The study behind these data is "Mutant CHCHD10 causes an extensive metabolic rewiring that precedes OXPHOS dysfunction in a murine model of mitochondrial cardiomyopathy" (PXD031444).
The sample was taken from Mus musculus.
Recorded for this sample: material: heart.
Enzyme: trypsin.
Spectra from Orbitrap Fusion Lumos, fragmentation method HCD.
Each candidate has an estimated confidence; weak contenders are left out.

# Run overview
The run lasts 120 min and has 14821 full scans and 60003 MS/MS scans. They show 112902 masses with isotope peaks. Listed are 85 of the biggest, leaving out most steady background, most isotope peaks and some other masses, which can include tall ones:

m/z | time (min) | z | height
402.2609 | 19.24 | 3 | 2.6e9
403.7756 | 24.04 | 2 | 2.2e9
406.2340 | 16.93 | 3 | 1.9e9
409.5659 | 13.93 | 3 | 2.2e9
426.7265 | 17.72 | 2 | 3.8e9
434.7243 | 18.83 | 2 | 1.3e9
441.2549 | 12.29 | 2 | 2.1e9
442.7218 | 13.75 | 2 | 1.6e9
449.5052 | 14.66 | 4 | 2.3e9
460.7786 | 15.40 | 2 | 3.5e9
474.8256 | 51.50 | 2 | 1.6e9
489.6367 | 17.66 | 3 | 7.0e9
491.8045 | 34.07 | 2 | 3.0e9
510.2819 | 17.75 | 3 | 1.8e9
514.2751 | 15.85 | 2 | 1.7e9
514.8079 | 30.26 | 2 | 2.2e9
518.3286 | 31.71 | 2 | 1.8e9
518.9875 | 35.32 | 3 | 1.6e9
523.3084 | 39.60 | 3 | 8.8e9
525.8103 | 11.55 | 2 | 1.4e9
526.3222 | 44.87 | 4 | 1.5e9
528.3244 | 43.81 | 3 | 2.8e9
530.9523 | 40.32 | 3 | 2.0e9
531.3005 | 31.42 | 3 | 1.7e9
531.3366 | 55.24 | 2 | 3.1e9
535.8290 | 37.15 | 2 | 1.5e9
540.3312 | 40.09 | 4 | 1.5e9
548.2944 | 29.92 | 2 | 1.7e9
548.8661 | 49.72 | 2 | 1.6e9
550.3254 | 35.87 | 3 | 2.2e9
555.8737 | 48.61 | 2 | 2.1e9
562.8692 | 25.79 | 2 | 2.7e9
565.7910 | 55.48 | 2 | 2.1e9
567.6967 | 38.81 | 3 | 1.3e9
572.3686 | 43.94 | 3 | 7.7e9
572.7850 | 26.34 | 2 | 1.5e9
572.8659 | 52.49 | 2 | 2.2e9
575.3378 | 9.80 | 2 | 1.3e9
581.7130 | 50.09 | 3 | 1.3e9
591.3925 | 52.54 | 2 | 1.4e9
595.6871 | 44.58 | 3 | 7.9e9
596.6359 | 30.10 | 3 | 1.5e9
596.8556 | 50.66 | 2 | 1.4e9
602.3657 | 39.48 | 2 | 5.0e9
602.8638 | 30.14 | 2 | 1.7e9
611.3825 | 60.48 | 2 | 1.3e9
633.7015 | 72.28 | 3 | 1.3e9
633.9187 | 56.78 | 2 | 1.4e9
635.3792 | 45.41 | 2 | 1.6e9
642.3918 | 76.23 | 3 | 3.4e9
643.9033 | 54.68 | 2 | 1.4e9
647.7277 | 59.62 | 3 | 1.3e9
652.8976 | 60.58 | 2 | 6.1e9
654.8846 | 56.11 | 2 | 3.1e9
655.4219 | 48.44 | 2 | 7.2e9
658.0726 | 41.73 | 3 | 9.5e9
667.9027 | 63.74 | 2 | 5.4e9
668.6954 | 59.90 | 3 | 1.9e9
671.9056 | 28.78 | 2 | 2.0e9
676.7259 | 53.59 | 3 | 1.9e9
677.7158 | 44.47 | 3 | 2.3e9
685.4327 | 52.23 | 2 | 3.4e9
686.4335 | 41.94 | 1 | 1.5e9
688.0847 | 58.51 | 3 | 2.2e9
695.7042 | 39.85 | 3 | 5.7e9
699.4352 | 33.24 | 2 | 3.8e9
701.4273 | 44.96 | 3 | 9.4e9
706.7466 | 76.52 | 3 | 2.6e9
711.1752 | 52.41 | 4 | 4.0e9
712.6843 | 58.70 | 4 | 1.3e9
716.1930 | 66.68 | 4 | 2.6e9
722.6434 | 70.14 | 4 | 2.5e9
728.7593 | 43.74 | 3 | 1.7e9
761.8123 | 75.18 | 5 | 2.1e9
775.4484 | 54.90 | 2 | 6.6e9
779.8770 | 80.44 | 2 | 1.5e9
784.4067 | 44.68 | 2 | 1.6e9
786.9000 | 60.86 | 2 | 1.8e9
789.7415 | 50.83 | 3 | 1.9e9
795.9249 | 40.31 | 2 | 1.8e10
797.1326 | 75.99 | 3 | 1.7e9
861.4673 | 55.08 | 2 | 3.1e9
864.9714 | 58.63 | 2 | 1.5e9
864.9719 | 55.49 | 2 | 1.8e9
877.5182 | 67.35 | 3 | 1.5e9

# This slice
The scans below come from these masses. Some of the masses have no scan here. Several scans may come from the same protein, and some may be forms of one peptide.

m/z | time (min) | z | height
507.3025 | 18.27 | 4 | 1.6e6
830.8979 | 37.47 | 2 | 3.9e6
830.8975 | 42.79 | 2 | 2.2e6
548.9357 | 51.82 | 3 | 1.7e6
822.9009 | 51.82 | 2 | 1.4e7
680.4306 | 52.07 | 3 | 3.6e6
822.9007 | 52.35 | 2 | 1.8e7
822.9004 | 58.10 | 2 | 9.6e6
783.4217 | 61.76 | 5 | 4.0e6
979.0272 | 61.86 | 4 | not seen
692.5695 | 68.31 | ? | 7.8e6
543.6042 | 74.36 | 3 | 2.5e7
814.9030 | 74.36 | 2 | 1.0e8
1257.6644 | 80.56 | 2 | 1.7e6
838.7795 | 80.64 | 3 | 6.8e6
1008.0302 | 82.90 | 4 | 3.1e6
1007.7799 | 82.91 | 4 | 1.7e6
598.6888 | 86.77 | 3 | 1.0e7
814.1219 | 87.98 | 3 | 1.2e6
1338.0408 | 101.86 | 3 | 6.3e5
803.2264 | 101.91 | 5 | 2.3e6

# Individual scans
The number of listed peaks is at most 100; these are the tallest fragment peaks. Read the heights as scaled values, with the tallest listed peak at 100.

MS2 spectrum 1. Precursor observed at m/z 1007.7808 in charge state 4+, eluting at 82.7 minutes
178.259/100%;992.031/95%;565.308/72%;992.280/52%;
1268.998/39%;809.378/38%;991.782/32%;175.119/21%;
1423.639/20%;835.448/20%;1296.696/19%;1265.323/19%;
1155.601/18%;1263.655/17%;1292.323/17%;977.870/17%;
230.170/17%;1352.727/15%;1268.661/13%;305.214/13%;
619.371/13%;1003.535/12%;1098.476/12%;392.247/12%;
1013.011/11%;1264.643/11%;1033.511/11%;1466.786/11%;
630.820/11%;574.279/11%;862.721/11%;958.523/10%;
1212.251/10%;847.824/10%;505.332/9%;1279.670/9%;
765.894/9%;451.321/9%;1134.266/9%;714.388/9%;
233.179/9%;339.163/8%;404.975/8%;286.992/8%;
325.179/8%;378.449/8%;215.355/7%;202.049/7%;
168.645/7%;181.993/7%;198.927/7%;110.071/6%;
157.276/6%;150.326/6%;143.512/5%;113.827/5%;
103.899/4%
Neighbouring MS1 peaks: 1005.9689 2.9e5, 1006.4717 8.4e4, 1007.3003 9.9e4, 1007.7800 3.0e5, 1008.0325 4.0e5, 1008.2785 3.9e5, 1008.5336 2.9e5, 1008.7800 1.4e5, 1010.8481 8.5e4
Possible peptides:
1. (tmtpro)-SLNSEM(ox)DNILANLRLPAK(tmtpro)PEVSSDEDVQYR (prob. 90%)
Peak identities: y1 175.119, intact tag 305.214, b1 392.247, b2 505.332, y4 565.308, b3 619.371, y6 809.378, b5 835.448, y23³⁺ 977.870, parent-CH4SO⁴⁺ 991.782, parent-CH4SO⁴⁺ M+1 992.031, parent-CH4SO⁴⁺ M+2 992.280, parent-NH3⁴⁺ 1003.535, b7-CH4SO 1033.511, y9 1098.476, y21²⁺ 1352.727, y12 1423.639

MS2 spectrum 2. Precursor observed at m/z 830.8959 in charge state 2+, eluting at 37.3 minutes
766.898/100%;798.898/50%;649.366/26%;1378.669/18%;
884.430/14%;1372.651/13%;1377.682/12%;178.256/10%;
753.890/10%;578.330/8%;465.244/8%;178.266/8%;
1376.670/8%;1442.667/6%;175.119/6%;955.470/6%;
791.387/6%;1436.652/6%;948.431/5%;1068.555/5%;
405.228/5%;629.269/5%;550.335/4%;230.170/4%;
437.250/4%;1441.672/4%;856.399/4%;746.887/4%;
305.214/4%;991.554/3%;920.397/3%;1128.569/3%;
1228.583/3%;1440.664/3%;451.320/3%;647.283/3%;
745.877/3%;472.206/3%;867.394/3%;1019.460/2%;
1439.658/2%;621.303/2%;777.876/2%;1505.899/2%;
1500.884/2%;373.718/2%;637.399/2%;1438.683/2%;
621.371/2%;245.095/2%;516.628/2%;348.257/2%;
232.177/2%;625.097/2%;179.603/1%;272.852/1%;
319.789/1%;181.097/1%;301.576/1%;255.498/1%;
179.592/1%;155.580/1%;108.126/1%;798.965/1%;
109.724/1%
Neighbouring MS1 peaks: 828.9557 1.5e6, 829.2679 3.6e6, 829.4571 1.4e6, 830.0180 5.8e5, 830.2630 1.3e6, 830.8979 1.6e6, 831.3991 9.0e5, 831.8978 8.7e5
Possible peptides:
1. (tmtpro)-C(cam)LAPM(ox)M(ox)SEVMR (prob. 98%)
Peak identities: y1 175.119, intact tag 305.214, y3 405.228, a1 437.250, b1 465.244, a2 550.335, b2 578.330, y5 621.303, a3 621.371, b3 649.366, parent-CH4SO²⁺ 798.898, y8-CH4SO 948.431, y9-CH4SO 1019.460

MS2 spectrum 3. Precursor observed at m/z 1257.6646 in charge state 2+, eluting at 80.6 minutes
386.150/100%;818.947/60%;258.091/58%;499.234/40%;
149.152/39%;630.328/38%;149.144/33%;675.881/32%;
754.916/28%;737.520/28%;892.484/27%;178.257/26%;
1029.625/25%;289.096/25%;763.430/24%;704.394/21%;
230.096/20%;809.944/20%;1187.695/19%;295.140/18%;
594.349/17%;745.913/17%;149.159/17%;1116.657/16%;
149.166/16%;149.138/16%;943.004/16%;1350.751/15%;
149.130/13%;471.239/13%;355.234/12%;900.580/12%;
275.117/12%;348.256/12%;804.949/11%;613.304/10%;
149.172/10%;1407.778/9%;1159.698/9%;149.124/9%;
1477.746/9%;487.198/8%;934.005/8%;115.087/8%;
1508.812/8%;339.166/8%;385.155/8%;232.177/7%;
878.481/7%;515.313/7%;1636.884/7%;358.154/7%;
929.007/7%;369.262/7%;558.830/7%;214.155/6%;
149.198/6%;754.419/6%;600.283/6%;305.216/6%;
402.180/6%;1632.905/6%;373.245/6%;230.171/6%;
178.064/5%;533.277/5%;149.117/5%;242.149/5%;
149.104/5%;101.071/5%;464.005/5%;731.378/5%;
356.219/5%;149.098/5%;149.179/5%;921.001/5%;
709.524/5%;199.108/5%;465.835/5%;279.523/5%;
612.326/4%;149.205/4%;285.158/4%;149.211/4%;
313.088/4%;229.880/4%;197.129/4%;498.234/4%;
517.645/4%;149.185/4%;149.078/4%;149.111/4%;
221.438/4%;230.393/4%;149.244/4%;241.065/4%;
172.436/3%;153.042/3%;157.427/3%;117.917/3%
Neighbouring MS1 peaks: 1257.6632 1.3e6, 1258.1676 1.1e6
Possible peptides:
1. (tmtpro)-K(tmtpro)YESAYGTQFTPC(cam)QLL (prob. 99%)
Peak identities: immonium Q 101.071, intact tag 305.216, y3-H2O 355.234, y3-NH3 356.219, y3 373.245, internal PC(cam)Q 386.150, internal C(cam)QL 402.180, internal TPC(cam)Q 487.198, internal PC(cam)QL 499.234, y4 533.277, y5-NH3 613.304, y5 630.328, a1 709.524, y6 731.378, b1 737.520, b8-H2O²⁺ 745.913, b8²⁺ 754.916, b9-H2O²⁺ 809.944, b9²⁺ 818.947, b10²⁺ 892.484, b2 900.580, b11-H2O²⁺ 934.005, b11²⁺ 943.004, b3 1029.625, b4 1116.657, a5 1159.698, b5 1187.695, b6 1350.751, b7 1407.778, b8 1508.812, b9 1636.884

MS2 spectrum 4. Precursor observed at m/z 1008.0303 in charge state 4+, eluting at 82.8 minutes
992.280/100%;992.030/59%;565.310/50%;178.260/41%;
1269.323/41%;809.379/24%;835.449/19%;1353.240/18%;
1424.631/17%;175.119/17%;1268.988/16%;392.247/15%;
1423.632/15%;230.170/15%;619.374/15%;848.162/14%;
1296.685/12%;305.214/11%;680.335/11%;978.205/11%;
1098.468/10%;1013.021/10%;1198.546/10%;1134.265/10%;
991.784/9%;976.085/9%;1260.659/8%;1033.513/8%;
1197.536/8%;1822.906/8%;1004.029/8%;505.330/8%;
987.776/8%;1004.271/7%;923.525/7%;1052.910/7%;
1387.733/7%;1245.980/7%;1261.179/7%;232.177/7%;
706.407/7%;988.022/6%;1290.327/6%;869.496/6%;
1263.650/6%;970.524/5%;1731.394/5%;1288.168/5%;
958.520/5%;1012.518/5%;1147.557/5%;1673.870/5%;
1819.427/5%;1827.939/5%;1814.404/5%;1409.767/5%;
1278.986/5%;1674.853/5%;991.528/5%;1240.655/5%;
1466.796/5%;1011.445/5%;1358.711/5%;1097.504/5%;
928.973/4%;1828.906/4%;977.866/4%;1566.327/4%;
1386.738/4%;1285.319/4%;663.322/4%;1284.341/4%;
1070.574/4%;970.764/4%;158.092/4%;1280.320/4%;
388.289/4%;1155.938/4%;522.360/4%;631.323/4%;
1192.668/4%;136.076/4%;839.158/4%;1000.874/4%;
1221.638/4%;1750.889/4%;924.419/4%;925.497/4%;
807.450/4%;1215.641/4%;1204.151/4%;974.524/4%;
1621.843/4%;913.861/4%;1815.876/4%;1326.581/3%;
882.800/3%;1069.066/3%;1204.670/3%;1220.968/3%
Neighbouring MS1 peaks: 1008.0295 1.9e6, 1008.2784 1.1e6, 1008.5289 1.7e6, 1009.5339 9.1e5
Against scan 1, this peptide measures about 1.00 Da heavier. The peaks in common include that scan's b2, b3, b5, y1, y4, y6, y9 and y12. Shifted by that mass, divided by the ion's charge: scan 1's y21²⁺ to 1353.240, y23³⁺ to 978.205.
Possible peptides:
1. (tmtpro)-SLNSEM(ox)DNILAN(deam)LRLPAK(tmtpro)PEVSSDEDVQYR (prob. 85%)
Peak identities: immonium Y 136.076, y1-NH3 158.092, y1 175.119, intact tag 305.214, b1 392.247, b2 505.330, y4 565.310, b3 619.374, y5-NH3 663.322, y5 680.335, b4 706.407, a5 807.450, y6 809.379, b5 835.449, b18³⁺ 869.496, y7 924.419, b21³⁺ 977.866, y23³⁺ 978.205, parent-CH4SO⁴⁺ 992.030, parent-CH4SO⁴⁺ M+1 992.280, y8 1011.445, y15²⁺ 1012.518, y15²⁺ M+1 1013.021, b7-CH4SO 1033.513, y16²⁺ 1069.066, b7 1097.504, y9 1098.468, b8-CH4SO 1147.557, y10 1197.536, y10 M+1 1198.546, y19²⁺ 1261.179, y20-NH3²⁺ 1288.168, y20²⁺ 1296.685, y11 1326.581, y21²⁺ 1353.240, y22²⁺ 1409.767, y12 1423.632, y12 M+1 1424.631, y23²⁺ 1466.796, y29²⁺ 1819.427

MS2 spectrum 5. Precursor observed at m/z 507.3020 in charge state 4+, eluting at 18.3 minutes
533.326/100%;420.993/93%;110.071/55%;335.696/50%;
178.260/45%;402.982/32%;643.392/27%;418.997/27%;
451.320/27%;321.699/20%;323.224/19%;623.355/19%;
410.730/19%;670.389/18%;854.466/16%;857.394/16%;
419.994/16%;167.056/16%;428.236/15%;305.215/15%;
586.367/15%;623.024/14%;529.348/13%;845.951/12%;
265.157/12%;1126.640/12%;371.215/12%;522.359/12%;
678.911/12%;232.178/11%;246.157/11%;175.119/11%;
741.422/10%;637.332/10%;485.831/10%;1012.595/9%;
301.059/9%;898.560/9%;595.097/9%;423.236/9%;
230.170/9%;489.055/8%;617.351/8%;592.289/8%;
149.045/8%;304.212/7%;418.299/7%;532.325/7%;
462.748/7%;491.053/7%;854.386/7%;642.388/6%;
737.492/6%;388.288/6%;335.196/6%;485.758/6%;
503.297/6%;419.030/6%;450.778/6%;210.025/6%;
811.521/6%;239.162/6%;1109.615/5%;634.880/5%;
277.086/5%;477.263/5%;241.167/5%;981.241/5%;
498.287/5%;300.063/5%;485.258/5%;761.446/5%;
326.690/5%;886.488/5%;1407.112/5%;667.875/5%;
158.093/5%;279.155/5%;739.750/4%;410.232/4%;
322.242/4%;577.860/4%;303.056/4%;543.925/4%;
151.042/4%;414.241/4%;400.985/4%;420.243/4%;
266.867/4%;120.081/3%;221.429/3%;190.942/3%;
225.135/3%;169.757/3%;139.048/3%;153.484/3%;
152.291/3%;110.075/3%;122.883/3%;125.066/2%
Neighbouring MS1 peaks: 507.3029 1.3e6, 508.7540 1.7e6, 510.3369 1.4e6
Possible peptides:
1. (tmtpro)-LDHANNSSK(tmtpro)K(tmtpro) (prob. 99%)
Peak identities: immonium H 110.071, intact tag 305.215, b3-H2O²⁺ 326.690, b3²⁺ 335.696, b4²⁺ 371.215, y9⁴⁺ 402.982, b1 418.299, b5²⁺ 428.236, y1 451.320, b6²⁺ 485.258, y3²⁺ 485.831, y4²⁺ 529.348, b2 533.326, y5-NH3²⁺ 577.860, y5²⁺ 586.367, y6-NH3²⁺ 634.880, a3 642.388, y6²⁺ 643.392, b3 670.389, y7²⁺ 678.911, b4 741.422

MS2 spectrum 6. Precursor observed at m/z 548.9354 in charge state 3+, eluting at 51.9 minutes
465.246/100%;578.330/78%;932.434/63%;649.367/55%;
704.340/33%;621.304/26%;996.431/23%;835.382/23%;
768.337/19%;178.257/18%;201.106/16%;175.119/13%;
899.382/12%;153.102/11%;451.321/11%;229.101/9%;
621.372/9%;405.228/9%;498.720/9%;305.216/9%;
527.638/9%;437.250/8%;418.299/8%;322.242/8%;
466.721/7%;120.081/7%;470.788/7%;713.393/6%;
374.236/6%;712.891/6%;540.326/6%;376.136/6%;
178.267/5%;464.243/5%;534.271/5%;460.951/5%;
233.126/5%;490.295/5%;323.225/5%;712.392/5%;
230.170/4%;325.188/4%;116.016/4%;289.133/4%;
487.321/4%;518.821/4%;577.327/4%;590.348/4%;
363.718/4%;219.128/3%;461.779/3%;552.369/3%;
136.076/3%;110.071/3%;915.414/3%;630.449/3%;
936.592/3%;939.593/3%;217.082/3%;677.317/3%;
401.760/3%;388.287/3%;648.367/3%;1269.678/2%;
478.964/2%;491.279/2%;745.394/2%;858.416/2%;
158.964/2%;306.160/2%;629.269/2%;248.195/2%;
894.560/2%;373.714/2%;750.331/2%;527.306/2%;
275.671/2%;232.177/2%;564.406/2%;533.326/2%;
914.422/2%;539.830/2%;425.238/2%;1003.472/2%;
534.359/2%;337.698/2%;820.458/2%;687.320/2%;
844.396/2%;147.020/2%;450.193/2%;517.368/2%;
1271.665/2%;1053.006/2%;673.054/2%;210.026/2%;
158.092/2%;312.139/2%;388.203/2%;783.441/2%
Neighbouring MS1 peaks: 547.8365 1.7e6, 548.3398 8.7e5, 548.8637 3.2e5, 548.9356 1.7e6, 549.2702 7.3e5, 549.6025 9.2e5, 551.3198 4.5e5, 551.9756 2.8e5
Relative to scan 2, the neutral mass is about 15.99 Da lighter. The peaks in common include that scan's b1, b2, b3, y1, y3 and y5.
Possible peptides:
1. (tmtpro)-C(cam)LAPMM(ox)SEVMR (prob. 99%)
Peak identities: y1-NH3 158.092, y1 175.119, internal PM-CO 201.106, internal SE 217.082, internal PM 229.101, y2-NH3 289.133, intact tag 305.216, y2 306.160, internal PMM(ox) 376.136, y3-NH3 388.203, y3 405.228, a1 437.250, y7²⁺ 450.193, b1 465.246, y8-CH4SO²⁺ 466.721, y8²⁺ 498.720, y4 534.271, b2 578.330, y5 621.304, a3 621.372, b3 649.367, y6-CH4SO 704.340, y6-H2O 750.331, y6 768.337, y7-CH4SO 835.382, y7 899.382, y8-CH4SO 932.434, y8 996.431, y9-CH4SO 1003.472

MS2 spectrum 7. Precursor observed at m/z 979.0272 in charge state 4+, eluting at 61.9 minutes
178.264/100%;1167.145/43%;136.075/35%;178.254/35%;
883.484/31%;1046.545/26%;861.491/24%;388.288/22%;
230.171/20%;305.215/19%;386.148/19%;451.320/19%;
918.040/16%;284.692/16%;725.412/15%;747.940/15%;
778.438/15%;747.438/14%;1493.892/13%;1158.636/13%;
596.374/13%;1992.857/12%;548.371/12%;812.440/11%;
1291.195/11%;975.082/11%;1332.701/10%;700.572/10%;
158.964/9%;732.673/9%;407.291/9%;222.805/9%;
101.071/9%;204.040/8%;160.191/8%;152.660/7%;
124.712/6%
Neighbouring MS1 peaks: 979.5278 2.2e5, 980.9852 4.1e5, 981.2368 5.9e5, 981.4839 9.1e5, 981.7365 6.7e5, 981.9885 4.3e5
Possible peptides:
1. K(tmtpro)YESAYGTQFTPC(cam)QLLLDHANNSSK(tmtpro)K(tmtpro) (prob. 90%)
Peak identities: immonium Q 101.071, immonium Y 136.075, intact tag 305.215, internal PC(cam)Q 386.148, y1 451.320, b2 596.374, b3 725.412, y8²⁺ 747.438, y8²⁺ M+1 747.940, y15³⁺ 778.438, b4 812.440, y10²⁺ 861.491, b5 883.484, y11²⁺ 918.040, b6 1046.545, y15-NH3²⁺ 1158.636, y15²⁺ 1167.145, y17²⁺ 1291.195, b9 1332.701, y8 1493.892

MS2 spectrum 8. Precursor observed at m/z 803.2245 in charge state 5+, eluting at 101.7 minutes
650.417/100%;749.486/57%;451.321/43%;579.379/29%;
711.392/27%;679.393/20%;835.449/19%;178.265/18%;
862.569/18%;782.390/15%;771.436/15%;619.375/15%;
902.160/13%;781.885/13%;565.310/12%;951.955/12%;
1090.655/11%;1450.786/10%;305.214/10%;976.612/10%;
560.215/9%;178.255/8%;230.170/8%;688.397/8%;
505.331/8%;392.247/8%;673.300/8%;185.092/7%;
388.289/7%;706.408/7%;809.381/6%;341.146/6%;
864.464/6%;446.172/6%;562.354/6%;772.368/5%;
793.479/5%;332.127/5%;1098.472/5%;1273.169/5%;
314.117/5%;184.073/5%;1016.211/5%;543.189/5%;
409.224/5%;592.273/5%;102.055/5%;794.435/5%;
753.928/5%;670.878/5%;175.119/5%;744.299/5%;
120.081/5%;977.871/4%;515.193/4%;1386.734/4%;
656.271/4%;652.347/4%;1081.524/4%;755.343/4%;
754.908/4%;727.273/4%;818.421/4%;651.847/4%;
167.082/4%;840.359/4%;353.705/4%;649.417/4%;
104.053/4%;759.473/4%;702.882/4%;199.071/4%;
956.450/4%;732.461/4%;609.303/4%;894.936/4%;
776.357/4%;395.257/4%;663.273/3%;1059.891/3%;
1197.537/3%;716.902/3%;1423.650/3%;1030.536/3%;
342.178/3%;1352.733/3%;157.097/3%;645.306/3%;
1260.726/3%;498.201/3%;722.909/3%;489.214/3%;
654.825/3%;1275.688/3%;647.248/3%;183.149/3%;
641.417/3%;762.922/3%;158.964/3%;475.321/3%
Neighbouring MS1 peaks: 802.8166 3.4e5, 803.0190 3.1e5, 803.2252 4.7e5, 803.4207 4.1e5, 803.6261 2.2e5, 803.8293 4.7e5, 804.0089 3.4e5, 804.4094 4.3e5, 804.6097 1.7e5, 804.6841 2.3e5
Relative to scan 1, this peptide measures about 16.01 Da lighter. Recurring here: that scan's b3, b5, y1, y4, y6, y9, y21²⁺ and y23³⁺.
Possible peptides:
1. (tmtpro)-SLNSEMDNILANLRLPAK(tmtpro)PEVSSDEDVQYR (prob. 99%)
Peak identities: immonium E 102.055, immonium M 104.053, y1 175.119, intact tag 305.214, b1 392.247, b2 505.331, y4 565.310, b3 619.375, b4-H2O 688.397, b4 706.408, y6 809.381, b5-NH3 818.421, b5 835.449, y20³⁺ 864.464, y21³⁺ 902.160, y23³⁺ 977.871, y24³⁺ 1016.211, y25³⁺ 1059.891, b7 1081.524, y9 1098.472, y10 1197.537, y21²⁺ 1352.733

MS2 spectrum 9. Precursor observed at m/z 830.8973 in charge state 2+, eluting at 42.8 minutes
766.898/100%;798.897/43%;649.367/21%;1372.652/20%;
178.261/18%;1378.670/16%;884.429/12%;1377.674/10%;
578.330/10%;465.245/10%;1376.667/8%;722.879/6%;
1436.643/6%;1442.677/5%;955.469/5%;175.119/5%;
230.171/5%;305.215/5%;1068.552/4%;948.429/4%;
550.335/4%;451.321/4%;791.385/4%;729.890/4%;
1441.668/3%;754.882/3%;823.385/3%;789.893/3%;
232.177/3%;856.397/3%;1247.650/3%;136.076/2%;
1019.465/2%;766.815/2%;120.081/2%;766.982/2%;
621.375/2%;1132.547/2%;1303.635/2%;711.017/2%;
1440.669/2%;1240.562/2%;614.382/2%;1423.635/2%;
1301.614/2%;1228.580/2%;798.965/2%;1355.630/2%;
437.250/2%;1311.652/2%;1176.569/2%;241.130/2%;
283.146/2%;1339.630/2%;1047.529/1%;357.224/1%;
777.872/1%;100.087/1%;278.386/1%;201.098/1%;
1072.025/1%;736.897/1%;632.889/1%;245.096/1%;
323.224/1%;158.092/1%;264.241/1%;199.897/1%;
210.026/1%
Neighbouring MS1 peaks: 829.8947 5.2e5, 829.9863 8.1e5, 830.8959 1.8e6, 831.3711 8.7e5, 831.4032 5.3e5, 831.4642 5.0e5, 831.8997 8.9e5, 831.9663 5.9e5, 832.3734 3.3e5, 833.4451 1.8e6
The same precursor as scan 2, but 5 min later. A modification may sit on another residue here, which would move the fragments between the two sites. Recurring here: that scan's b1, b2, b3 and y1.
Possible peptides:
1. (tmtpro)-C(cam)LAPM(ox)MSEVM(ox)R (prob. 50%)
2. (tmtpro)-C(cam)LAPMM(ox)SEVM(ox)R (prob. 25%)
3. (tmtpro)-C(cam)LAPM(ox)M(ox)SEVMR (prob. 10%)
Peak identities, taking the likeliest candidate: y1-NH3 158.092, y1 175.119, intact tag 305.215, y3-CH4SO 357.224, a1 437.250, b1 465.245, a2 550.335, b2 578.330, a3 621.375, b3 649.367, parent-CH4SO²⁺ 798.897, y8-CH4SO 948.429, y9-CH4SO 1019.465, b7-CH4SO 1047.529, y10-CH4SO 1132.547, b8-CH4SO 1176.569, b8 1240.562, b9 1339.630

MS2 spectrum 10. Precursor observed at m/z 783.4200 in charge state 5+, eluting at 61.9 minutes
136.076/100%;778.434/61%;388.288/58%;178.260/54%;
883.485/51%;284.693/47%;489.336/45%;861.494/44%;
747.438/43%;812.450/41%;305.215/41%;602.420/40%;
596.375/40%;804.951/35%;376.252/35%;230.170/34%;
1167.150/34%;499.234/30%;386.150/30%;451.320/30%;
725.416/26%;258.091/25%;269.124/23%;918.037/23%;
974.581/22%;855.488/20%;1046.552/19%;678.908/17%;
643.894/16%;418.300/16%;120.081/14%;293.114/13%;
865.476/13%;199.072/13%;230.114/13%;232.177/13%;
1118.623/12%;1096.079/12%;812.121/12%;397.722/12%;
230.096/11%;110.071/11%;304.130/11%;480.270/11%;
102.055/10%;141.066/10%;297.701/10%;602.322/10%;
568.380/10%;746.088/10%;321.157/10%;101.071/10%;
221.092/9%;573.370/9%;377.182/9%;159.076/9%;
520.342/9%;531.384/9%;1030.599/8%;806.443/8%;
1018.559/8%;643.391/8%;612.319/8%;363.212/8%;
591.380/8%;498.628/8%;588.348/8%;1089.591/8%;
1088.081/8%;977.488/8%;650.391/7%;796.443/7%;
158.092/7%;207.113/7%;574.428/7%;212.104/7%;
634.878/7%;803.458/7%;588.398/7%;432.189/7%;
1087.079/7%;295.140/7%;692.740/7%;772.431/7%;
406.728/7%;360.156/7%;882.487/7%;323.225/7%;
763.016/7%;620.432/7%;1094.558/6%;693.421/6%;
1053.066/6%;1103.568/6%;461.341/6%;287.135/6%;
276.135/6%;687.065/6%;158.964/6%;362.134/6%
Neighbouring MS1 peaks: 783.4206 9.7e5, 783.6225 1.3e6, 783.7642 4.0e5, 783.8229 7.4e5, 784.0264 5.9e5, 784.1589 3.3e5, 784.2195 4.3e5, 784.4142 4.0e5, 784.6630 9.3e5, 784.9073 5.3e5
The same neutral mass as scan 7, in a different charge state and at about the same time. Shared peaks include scan 7's b5, b6, y1, y8²⁺, y10²⁺, y11²⁺, y15²⁺ and y15³⁺.
Possible peptides:
1. K(tmtpro)YESAYGTQFTPC(cam)QLLLDHANNSSK(tmtpro)K(tmtpro) (prob. 99%)
Peak identities: immonium Q 101.071, immonium E 102.055, immonium H 110.071, immonium F 120.081, immonium Y 136.076, internal SA-H2O 141.066, internal SA 159.076, internal TQ-H2O 212.104, internal YG 221.092, internal PC(cam)-CO 230.096, internal TQ 230.114, internal PC(cam) 258.091, internal GTQ-H2O 269.124, internal QF 276.135, internal GTQ 287.135, internal YE 293.114, intact tag 305.215, b3²⁺ 363.212, internal TQF 377.182, internal PC(cam)Q 386.150, b4-H2O²⁺ 397.722, b4²⁺ 406.728, y1 451.320, y8³⁺ 498.628, internal PC(cam)QL 499.234, y4-H2O²⁺ 520.342, a2 568.380, b2 596.375, internal PC(cam)QLL 612.319, y6-NH3²⁺ 634.878, y6²⁺ 643.391, y7²⁺ 678.908, y13³⁺ 692.740, b3 725.416, y14³⁺ 746.088, y8²⁺ 747.438, y15³⁺ 778.434, y9-NH3²⁺ 796.443, y9²⁺ 804.951, y16³⁺ 812.121, b4 812.450, a5 855.488, y10²⁺ 861.494, b5-H2O 865.476, b5 883.485, y11²⁺ 918.037, y12²⁺ 974.581, a6 1018.559, b6 1046.552, b7 1103.568, y14²⁺ 1118.623, y15²⁺ 1167.150

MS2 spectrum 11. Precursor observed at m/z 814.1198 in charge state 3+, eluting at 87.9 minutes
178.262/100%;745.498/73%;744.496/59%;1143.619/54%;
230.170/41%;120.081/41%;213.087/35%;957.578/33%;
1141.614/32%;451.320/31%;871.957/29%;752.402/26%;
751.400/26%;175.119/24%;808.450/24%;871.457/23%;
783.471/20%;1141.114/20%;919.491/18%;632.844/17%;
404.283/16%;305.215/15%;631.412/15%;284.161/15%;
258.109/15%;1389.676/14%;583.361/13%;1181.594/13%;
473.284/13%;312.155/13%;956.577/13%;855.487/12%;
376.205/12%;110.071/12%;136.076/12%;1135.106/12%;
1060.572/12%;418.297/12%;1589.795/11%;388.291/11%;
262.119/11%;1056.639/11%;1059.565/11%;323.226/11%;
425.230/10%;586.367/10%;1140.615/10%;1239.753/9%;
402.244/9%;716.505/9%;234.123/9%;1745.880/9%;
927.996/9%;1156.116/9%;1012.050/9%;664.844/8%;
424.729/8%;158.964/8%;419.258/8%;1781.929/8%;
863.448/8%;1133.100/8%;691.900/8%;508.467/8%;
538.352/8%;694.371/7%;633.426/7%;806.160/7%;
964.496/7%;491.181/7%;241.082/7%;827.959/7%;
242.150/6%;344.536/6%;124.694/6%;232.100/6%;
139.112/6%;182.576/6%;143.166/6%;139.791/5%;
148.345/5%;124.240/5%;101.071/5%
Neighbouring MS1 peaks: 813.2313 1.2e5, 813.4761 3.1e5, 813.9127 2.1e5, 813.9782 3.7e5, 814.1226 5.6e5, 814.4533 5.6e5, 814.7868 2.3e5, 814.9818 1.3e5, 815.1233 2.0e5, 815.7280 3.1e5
Possible peptides:
1. (tmtpro)-NK(tmtpro)SLNSEMDNILANLR (prob. 90%)
Peak identities: y1 175.119, intact tag 305.215, y3 402.244, b1 419.258, y4 473.284, b5²⁺ 583.361, y5 586.367, parent-NH3³⁺ 808.450, b10²⁺ 871.457, b10²⁺ M+1 871.957, b11-NH3²⁺ 919.491, b11²⁺ 927.996, y9 1059.565, y9 M+1 1060.572, y12 1389.676, y14 1589.795

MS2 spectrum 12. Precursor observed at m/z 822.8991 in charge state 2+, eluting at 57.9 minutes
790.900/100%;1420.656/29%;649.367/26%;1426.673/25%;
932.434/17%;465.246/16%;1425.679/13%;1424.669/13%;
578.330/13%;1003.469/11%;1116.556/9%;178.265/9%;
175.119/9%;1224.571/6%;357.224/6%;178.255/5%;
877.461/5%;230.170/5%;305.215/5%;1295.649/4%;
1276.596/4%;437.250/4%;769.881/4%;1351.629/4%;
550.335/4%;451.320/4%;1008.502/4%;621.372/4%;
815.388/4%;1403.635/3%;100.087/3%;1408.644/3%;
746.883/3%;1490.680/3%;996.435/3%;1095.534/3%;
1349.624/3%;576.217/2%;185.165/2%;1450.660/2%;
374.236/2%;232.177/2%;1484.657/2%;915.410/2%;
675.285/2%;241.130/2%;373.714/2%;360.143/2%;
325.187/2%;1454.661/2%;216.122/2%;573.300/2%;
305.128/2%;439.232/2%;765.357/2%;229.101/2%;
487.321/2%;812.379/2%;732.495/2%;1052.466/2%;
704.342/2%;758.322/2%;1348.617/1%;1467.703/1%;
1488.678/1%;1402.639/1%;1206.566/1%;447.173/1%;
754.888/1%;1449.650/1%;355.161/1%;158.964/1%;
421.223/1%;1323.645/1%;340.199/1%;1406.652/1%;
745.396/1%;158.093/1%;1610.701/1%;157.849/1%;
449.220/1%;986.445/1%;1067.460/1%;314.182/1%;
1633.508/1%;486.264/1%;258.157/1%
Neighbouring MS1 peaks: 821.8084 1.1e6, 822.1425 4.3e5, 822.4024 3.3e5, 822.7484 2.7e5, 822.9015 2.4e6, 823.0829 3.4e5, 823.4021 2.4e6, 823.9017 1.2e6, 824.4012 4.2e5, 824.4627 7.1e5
Same neutral mass as scan 6, in a different charge state, but 6 min later. A modification may sit on another residue here, which would move the fragments between the two sites. Recurring here: that scan's b1, b2, b3, y1 and y8.
Possible peptides:
1. (tmtpro)-C(cam)LAPMMSEVM(ox)R (prob. 99%)
Peak identities: y1-NH3 158.093, y1 175.119, y2-CH4SO 258.157, y2-NH3 305.128, intact tag 305.215, y3-CH4SO 357.224, internal PMM 360.143, y3 421.223, a1 437.250, internal PMMS 447.173, b1 465.246, y4-CH4SO 486.264, a2 550.335, y5-CH4SO 573.300, internal PMMSE 576.217, b2 578.330, a3 621.372, b3 649.367, internal PMMSEV 675.285, y6-CH4SO 704.342, parent-CH4SO²⁺ 790.900, b5 877.461, y8-CH4SO 932.434, y8 996.435, y9-CH4SO 1003.469, b6 1008.502, y9 1067.460, b7 1095.534, y10-CH4SO 1116.556, b8-H2O 1206.566, b8 1224.571, a9 1295.649, b9 1323.645

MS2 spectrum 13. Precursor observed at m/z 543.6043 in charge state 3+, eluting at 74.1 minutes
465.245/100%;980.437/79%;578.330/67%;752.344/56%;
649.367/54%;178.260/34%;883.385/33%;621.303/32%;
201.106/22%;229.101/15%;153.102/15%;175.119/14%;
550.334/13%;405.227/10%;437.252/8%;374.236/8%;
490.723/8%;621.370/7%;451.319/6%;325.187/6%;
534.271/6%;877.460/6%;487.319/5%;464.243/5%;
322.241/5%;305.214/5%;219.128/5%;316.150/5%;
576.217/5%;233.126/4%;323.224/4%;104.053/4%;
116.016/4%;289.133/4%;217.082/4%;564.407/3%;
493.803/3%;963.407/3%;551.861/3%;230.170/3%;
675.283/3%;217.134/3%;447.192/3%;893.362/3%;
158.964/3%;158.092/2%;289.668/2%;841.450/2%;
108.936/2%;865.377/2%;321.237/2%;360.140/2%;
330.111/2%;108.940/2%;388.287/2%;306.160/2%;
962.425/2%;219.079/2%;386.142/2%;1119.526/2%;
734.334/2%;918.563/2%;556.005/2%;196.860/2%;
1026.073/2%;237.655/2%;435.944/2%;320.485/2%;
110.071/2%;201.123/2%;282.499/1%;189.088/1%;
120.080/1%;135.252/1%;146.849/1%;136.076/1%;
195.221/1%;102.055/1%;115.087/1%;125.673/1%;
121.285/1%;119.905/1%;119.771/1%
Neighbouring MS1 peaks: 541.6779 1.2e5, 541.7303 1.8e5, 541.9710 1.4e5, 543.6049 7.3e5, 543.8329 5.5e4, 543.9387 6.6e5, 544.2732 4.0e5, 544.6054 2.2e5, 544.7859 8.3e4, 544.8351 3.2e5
Relative to scan 12, this peptide measures about 15.99 Da lighter. Recurring here: scan 12's b1, b2, b3, b5 and y1. Shifted by that mass: scan 12's y3 to 405.227, y8 to 980.437.
Possible peptides:
1. (tmtpro)-C(cam)LAPMMSEVMR (prob. 99%)
Peak identities: immonium E 102.055, immonium M 104.053, y1-NH3 158.092, y1 175.119, internal SE-CO 189.088, internal PM-CO 201.106, internal SE 217.082, internal MS 219.079, internal PM 229.101, y2-NH3 289.133, intact tag 305.214, y2 306.160, internal SEV 316.150, internal PMM 360.140, y3 405.227, a1 437.252, internal MSEV 447.192, b1 465.245, y8²⁺ 490.723, y4 534.271, a2 550.334, internal PMMSE 576.217, b2 578.330, y5 621.303, a3 621.370, b3 649.367, internal PMMSEV 675.283, y6-H2O 734.334, y6 752.344, y7-H2O 865.377, b5 877.460, y7 883.385, y8-H2O 962.425, y8-NH3 963.407, y8 980.437

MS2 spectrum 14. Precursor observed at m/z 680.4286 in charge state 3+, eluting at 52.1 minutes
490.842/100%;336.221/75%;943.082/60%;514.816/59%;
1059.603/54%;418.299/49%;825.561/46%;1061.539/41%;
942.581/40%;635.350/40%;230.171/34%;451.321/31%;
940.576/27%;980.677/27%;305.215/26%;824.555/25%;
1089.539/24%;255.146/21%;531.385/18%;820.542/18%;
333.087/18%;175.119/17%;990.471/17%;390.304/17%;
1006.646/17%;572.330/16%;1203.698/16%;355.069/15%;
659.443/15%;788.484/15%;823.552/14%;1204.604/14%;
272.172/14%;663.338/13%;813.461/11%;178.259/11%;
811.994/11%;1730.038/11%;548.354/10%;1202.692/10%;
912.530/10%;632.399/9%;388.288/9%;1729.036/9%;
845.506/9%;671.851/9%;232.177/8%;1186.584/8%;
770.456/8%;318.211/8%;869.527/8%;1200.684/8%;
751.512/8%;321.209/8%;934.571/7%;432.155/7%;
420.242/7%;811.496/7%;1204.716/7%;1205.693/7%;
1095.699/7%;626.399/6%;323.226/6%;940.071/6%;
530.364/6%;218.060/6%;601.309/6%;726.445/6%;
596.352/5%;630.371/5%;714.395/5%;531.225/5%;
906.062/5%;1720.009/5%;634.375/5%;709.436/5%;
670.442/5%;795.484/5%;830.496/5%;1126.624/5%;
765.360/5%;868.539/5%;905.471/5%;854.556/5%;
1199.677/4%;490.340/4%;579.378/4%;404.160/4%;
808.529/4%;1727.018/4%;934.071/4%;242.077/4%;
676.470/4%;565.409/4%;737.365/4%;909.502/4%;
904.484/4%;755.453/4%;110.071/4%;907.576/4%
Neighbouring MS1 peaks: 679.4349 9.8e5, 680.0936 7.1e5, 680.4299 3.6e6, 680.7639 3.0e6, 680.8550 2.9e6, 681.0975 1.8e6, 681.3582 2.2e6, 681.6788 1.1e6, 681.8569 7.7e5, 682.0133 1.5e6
Possible peptides:
1. (tmtpro)-ILQEGVDPK(tmtpro)K(tmtpro) (prob. 99%)
Peak identities: intact tag 305.215, a1 390.304, b1 418.299, y1 451.321, y3²⁺ 490.842, b2 531.385, y4²⁺ 548.354, y6²⁺ 626.399, b3 659.443, b4 788.484, y9²⁺ 811.496, y9²⁺ M+1 811.994, b5 845.506, y3 980.677, b7 1059.603, y4 1095.699

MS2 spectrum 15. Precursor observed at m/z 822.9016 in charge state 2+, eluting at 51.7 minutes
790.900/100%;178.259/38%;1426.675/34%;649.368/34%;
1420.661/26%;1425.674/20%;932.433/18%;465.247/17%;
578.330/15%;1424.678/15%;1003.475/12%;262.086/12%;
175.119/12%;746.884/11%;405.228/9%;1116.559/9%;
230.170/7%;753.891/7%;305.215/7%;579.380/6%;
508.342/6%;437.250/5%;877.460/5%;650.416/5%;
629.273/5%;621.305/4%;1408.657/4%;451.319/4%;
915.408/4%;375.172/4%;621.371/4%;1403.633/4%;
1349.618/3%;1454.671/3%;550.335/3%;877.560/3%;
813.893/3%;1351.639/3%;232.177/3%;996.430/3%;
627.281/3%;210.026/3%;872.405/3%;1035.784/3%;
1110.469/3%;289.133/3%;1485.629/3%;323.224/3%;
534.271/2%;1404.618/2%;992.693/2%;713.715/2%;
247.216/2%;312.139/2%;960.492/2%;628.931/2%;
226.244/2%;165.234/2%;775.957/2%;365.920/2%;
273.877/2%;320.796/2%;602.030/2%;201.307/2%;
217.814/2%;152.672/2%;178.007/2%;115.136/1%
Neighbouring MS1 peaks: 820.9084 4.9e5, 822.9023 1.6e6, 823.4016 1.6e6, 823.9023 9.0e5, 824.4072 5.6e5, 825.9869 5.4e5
The same neutral mass as scan 6, at another charge and at about the same time. Shared peaks include scan 6's b1, b2, b3, y1, y3, y4, y5 and y8.
Possible peptides:
1. (tmtpro)-C(cam)LAPMM(ox)SEVMR (prob. 95%)
2. (tmtpro)-C(cam)LAPM(ox)MSEVMR (prob. 5%)
Peak identities, taking the likeliest candidate: y1 175.119, y2-NH3 289.133, intact tag 305.215, y3 405.228, a1 437.250, b1 465.247, y4 534.271, a2 550.335, b2 578.330, y5 621.305, a3 621.371, b3 649.368, parent-CH4SO²⁺ 790.900, parent-H2O²⁺ 813.893, b5 877.460, y8-CH4SO 932.433, b6-CH4SO 960.492, y8 996.430, y9-CH4SO 1003.475, y10-CH4SO 1116.559

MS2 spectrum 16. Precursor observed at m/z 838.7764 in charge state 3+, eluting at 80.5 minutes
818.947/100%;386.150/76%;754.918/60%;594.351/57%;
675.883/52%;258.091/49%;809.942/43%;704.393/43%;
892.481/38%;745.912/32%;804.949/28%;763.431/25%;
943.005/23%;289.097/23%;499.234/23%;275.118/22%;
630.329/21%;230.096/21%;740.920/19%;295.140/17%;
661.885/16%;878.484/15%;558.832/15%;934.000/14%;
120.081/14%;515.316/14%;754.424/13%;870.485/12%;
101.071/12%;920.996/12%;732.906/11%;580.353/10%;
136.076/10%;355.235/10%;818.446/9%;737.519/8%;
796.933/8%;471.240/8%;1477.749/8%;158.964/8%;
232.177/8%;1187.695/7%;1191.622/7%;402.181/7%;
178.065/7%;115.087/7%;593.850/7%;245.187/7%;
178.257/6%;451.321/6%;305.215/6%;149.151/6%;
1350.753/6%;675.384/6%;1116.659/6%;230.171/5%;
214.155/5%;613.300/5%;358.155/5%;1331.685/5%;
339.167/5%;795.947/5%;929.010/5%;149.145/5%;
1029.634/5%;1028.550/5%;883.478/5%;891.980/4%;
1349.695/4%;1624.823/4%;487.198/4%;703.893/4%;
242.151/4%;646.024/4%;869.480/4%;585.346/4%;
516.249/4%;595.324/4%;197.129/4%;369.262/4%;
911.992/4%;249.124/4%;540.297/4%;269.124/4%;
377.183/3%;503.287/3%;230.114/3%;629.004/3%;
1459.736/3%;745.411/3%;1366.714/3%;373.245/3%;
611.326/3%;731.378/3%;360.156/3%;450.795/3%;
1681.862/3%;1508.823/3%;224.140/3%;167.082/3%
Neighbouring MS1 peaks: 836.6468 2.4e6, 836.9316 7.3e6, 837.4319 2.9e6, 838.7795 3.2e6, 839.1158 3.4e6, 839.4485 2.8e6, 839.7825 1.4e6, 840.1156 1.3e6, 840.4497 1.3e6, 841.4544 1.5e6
Same neutral mass as scan 3, in a different charge state and at about the same time. Shared peaks include scan 3's b8, b8²⁺, b9²⁺, b10²⁺, b11²⁺, y3, y5 and y6.
Possible peptides:
1. (tmtpro)-K(tmtpro)YESAYGTQFTPC(cam)QLL (prob. 99%)
Peak identities: immonium Q 101.071, immonium F 120.081, immonium Y 136.076, internal QL-CO 214.155, internal PC(cam)-CO 230.096, internal TQ 230.114, internal QL 242.151, y2 245.187, internal FT 249.124, internal PC(cam) 258.091, internal C(cam)Q 289.097, intact tag 305.215, y3-H2O 355.235, b1²⁺ 369.262, y3 373.245, internal TQF 377.183, internal PC(cam)Q 386.150, internal C(cam)QL 402.181, b2²⁺ 450.795, internal TPC(cam)Q 487.198, internal PC(cam)QL 499.234, b3²⁺ 515.316, y4-NH3 516.249, b4²⁺ 558.832, b5-H2O²⁺ 585.346, b5²⁺ 594.351, y5-NH3 613.300, y5 630.329, b6²⁺ 675.883, b7²⁺ 704.393, y6 731.378, b1 737.519, b8-H2O²⁺ 745.912, b8²⁺ 754.918, b9-H2O²⁺ 809.942, b9²⁺ 818.947, b10-H2O²⁺ 883.478, b10²⁺ 892.481, b11-H2O²⁺ 934.000, b11²⁺ 943.005, b3 1029.634, b4 1116.659, b5 1187.695, b6 1350.753, b8 1508.823

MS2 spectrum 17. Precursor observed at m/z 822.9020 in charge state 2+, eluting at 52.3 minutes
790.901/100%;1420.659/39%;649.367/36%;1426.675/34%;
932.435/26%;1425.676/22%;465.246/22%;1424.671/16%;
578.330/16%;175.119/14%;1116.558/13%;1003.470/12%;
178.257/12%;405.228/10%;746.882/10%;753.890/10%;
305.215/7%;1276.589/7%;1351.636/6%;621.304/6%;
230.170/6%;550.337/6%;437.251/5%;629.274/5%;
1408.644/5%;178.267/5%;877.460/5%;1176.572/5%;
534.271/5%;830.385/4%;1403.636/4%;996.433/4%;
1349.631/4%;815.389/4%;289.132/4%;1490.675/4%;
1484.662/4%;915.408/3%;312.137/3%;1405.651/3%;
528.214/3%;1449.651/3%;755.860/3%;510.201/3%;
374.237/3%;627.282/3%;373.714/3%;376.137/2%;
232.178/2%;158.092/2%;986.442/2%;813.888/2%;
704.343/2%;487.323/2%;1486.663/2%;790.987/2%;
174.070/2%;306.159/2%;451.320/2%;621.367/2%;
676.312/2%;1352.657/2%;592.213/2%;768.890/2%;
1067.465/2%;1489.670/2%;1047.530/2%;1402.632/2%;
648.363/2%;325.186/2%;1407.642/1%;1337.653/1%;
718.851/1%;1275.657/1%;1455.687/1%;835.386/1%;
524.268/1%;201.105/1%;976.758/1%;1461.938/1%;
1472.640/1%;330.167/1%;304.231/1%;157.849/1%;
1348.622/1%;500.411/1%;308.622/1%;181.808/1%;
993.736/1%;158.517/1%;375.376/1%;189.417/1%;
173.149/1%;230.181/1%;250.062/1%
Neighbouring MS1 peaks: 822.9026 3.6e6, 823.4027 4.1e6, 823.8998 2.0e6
The same precursor as scan 15. Shared peaks include scan 15's b2, b3, b5, y1, y3, y4, y5 and y8.
Possible peptides:
1. (tmtpro)-C(cam)LAPMM(ox)SEVMR (prob. 95%)
2. (tmtpro)-C(cam)LAPM(ox)MSEVMR (prob. 5%)
Peak identities, taking the likeliest candidate: y1-NH3 158.092, y1 175.119, y2-NH3 289.132, intact tag 305.215, y2 306.159, internal PMM(ox) 376.137, y3 405.228, a1 437.251, b1 465.246, y4 534.271, a2 550.337, b2 578.330, internal PMM(ox)SE 592.213, y5 621.304, a3 621.367, b3 649.367, y6-CH4SO 704.343, parent-CH4SO²⁺ 790.901, parent-H2O²⁺ 813.888, y7-CH4SO 835.386, b5 877.460, y8-CH4SO 932.435, y8 996.433, y9-CH4SO 1003.470, b7-CH4SO 1047.530, y9 1067.465, y10-CH4SO 1116.558, b8-CH4SO 1176.572

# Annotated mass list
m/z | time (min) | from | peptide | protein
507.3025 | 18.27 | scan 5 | (tmtpro)-LDHANNSSK(tmtpro)K(tmtpro) | Hadha
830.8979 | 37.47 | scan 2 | (tmtpro)-C(cam)LAPM(ox)M(ox)SEVMR | Hadha
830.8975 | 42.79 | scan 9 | (tmtpro)-C(cam)LAPM(ox)MSEVM(ox)R (site uncertain) | Hadha
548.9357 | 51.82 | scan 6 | (tmtpro)-C(cam)LAPMM(ox)SEVMR | Hadha
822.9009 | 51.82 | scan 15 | (tmtpro)-C(cam)LAPMM(ox)SEVMR (site uncertain) | Hadha
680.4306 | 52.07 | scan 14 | (tmtpro)-ILQEGVDPK(tmtpro)K(tmtpro) | Hadha
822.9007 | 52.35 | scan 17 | (tmtpro)-C(cam)LAPMM(ox)SEVMR (site uncertain) | Hadha
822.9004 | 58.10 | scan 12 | (tmtpro)-C(cam)LAPMMSEVM(ox)R | Hadha
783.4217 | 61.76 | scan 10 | K(tmtpro)YESAYGTQFTPC(cam)QLLLDHANNSSK(tmtpro)K(tmtpro) | Hadha
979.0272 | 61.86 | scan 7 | K(tmtpro)YESAYGTQFTPC(cam)QLLLDHANNSSK(tmtpro)K(tmtpro) | Hadha
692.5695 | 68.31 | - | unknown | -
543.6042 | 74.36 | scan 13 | (tmtpro)-C(cam)LAPMMSEVMR | Hadha
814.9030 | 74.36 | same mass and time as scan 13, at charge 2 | (tmtpro)-C(cam)LAPMMSEVMR | Hadha
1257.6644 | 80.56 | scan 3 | (tmtpro)-K(tmtpro)YESAYGTQFTPC(cam)QLL | Hadha
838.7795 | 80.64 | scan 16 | (tmtpro)-K(tmtpro)YESAYGTQFTPC(cam)QLL | Hadha
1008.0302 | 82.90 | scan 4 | (tmtpro)-SLNSEM(ox)DNILAN(deam)LRLPAK(tmtpro)PEVSSDEDVQYR | Hadha
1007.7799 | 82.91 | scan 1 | (tmtpro)-SLNSEM(ox)DNILANLRLPAK(tmtpro)PEVSSDEDVQYR | Hadha
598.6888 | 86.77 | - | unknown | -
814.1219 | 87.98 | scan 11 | (tmtpro)-NK(tmtpro)SLNSEMDNILANLR | Hadha
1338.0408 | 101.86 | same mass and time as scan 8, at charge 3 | (tmtpro)-SLNSEMDNILANLRLPAK(tmtpro)PEVSSDEDVQYR | Hadha
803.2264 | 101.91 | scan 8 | (tmtpro)-SLNSEMDNILANLRLPAK(tmtpro)PEVSSDEDVQYR | Hadha

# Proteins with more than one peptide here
- Scans 1, 2, 3, 4, 5, 6, 7, 8, 9, 10, 11, 12, 13, 14, 15, 16 and 17: 7 peptides of Trifunctional enzyme subunit alpha, mitochondrial (Hadha, Q8BMS1). These scans cover residues 550-570, 645-676 and 735-760 of its 763 residues.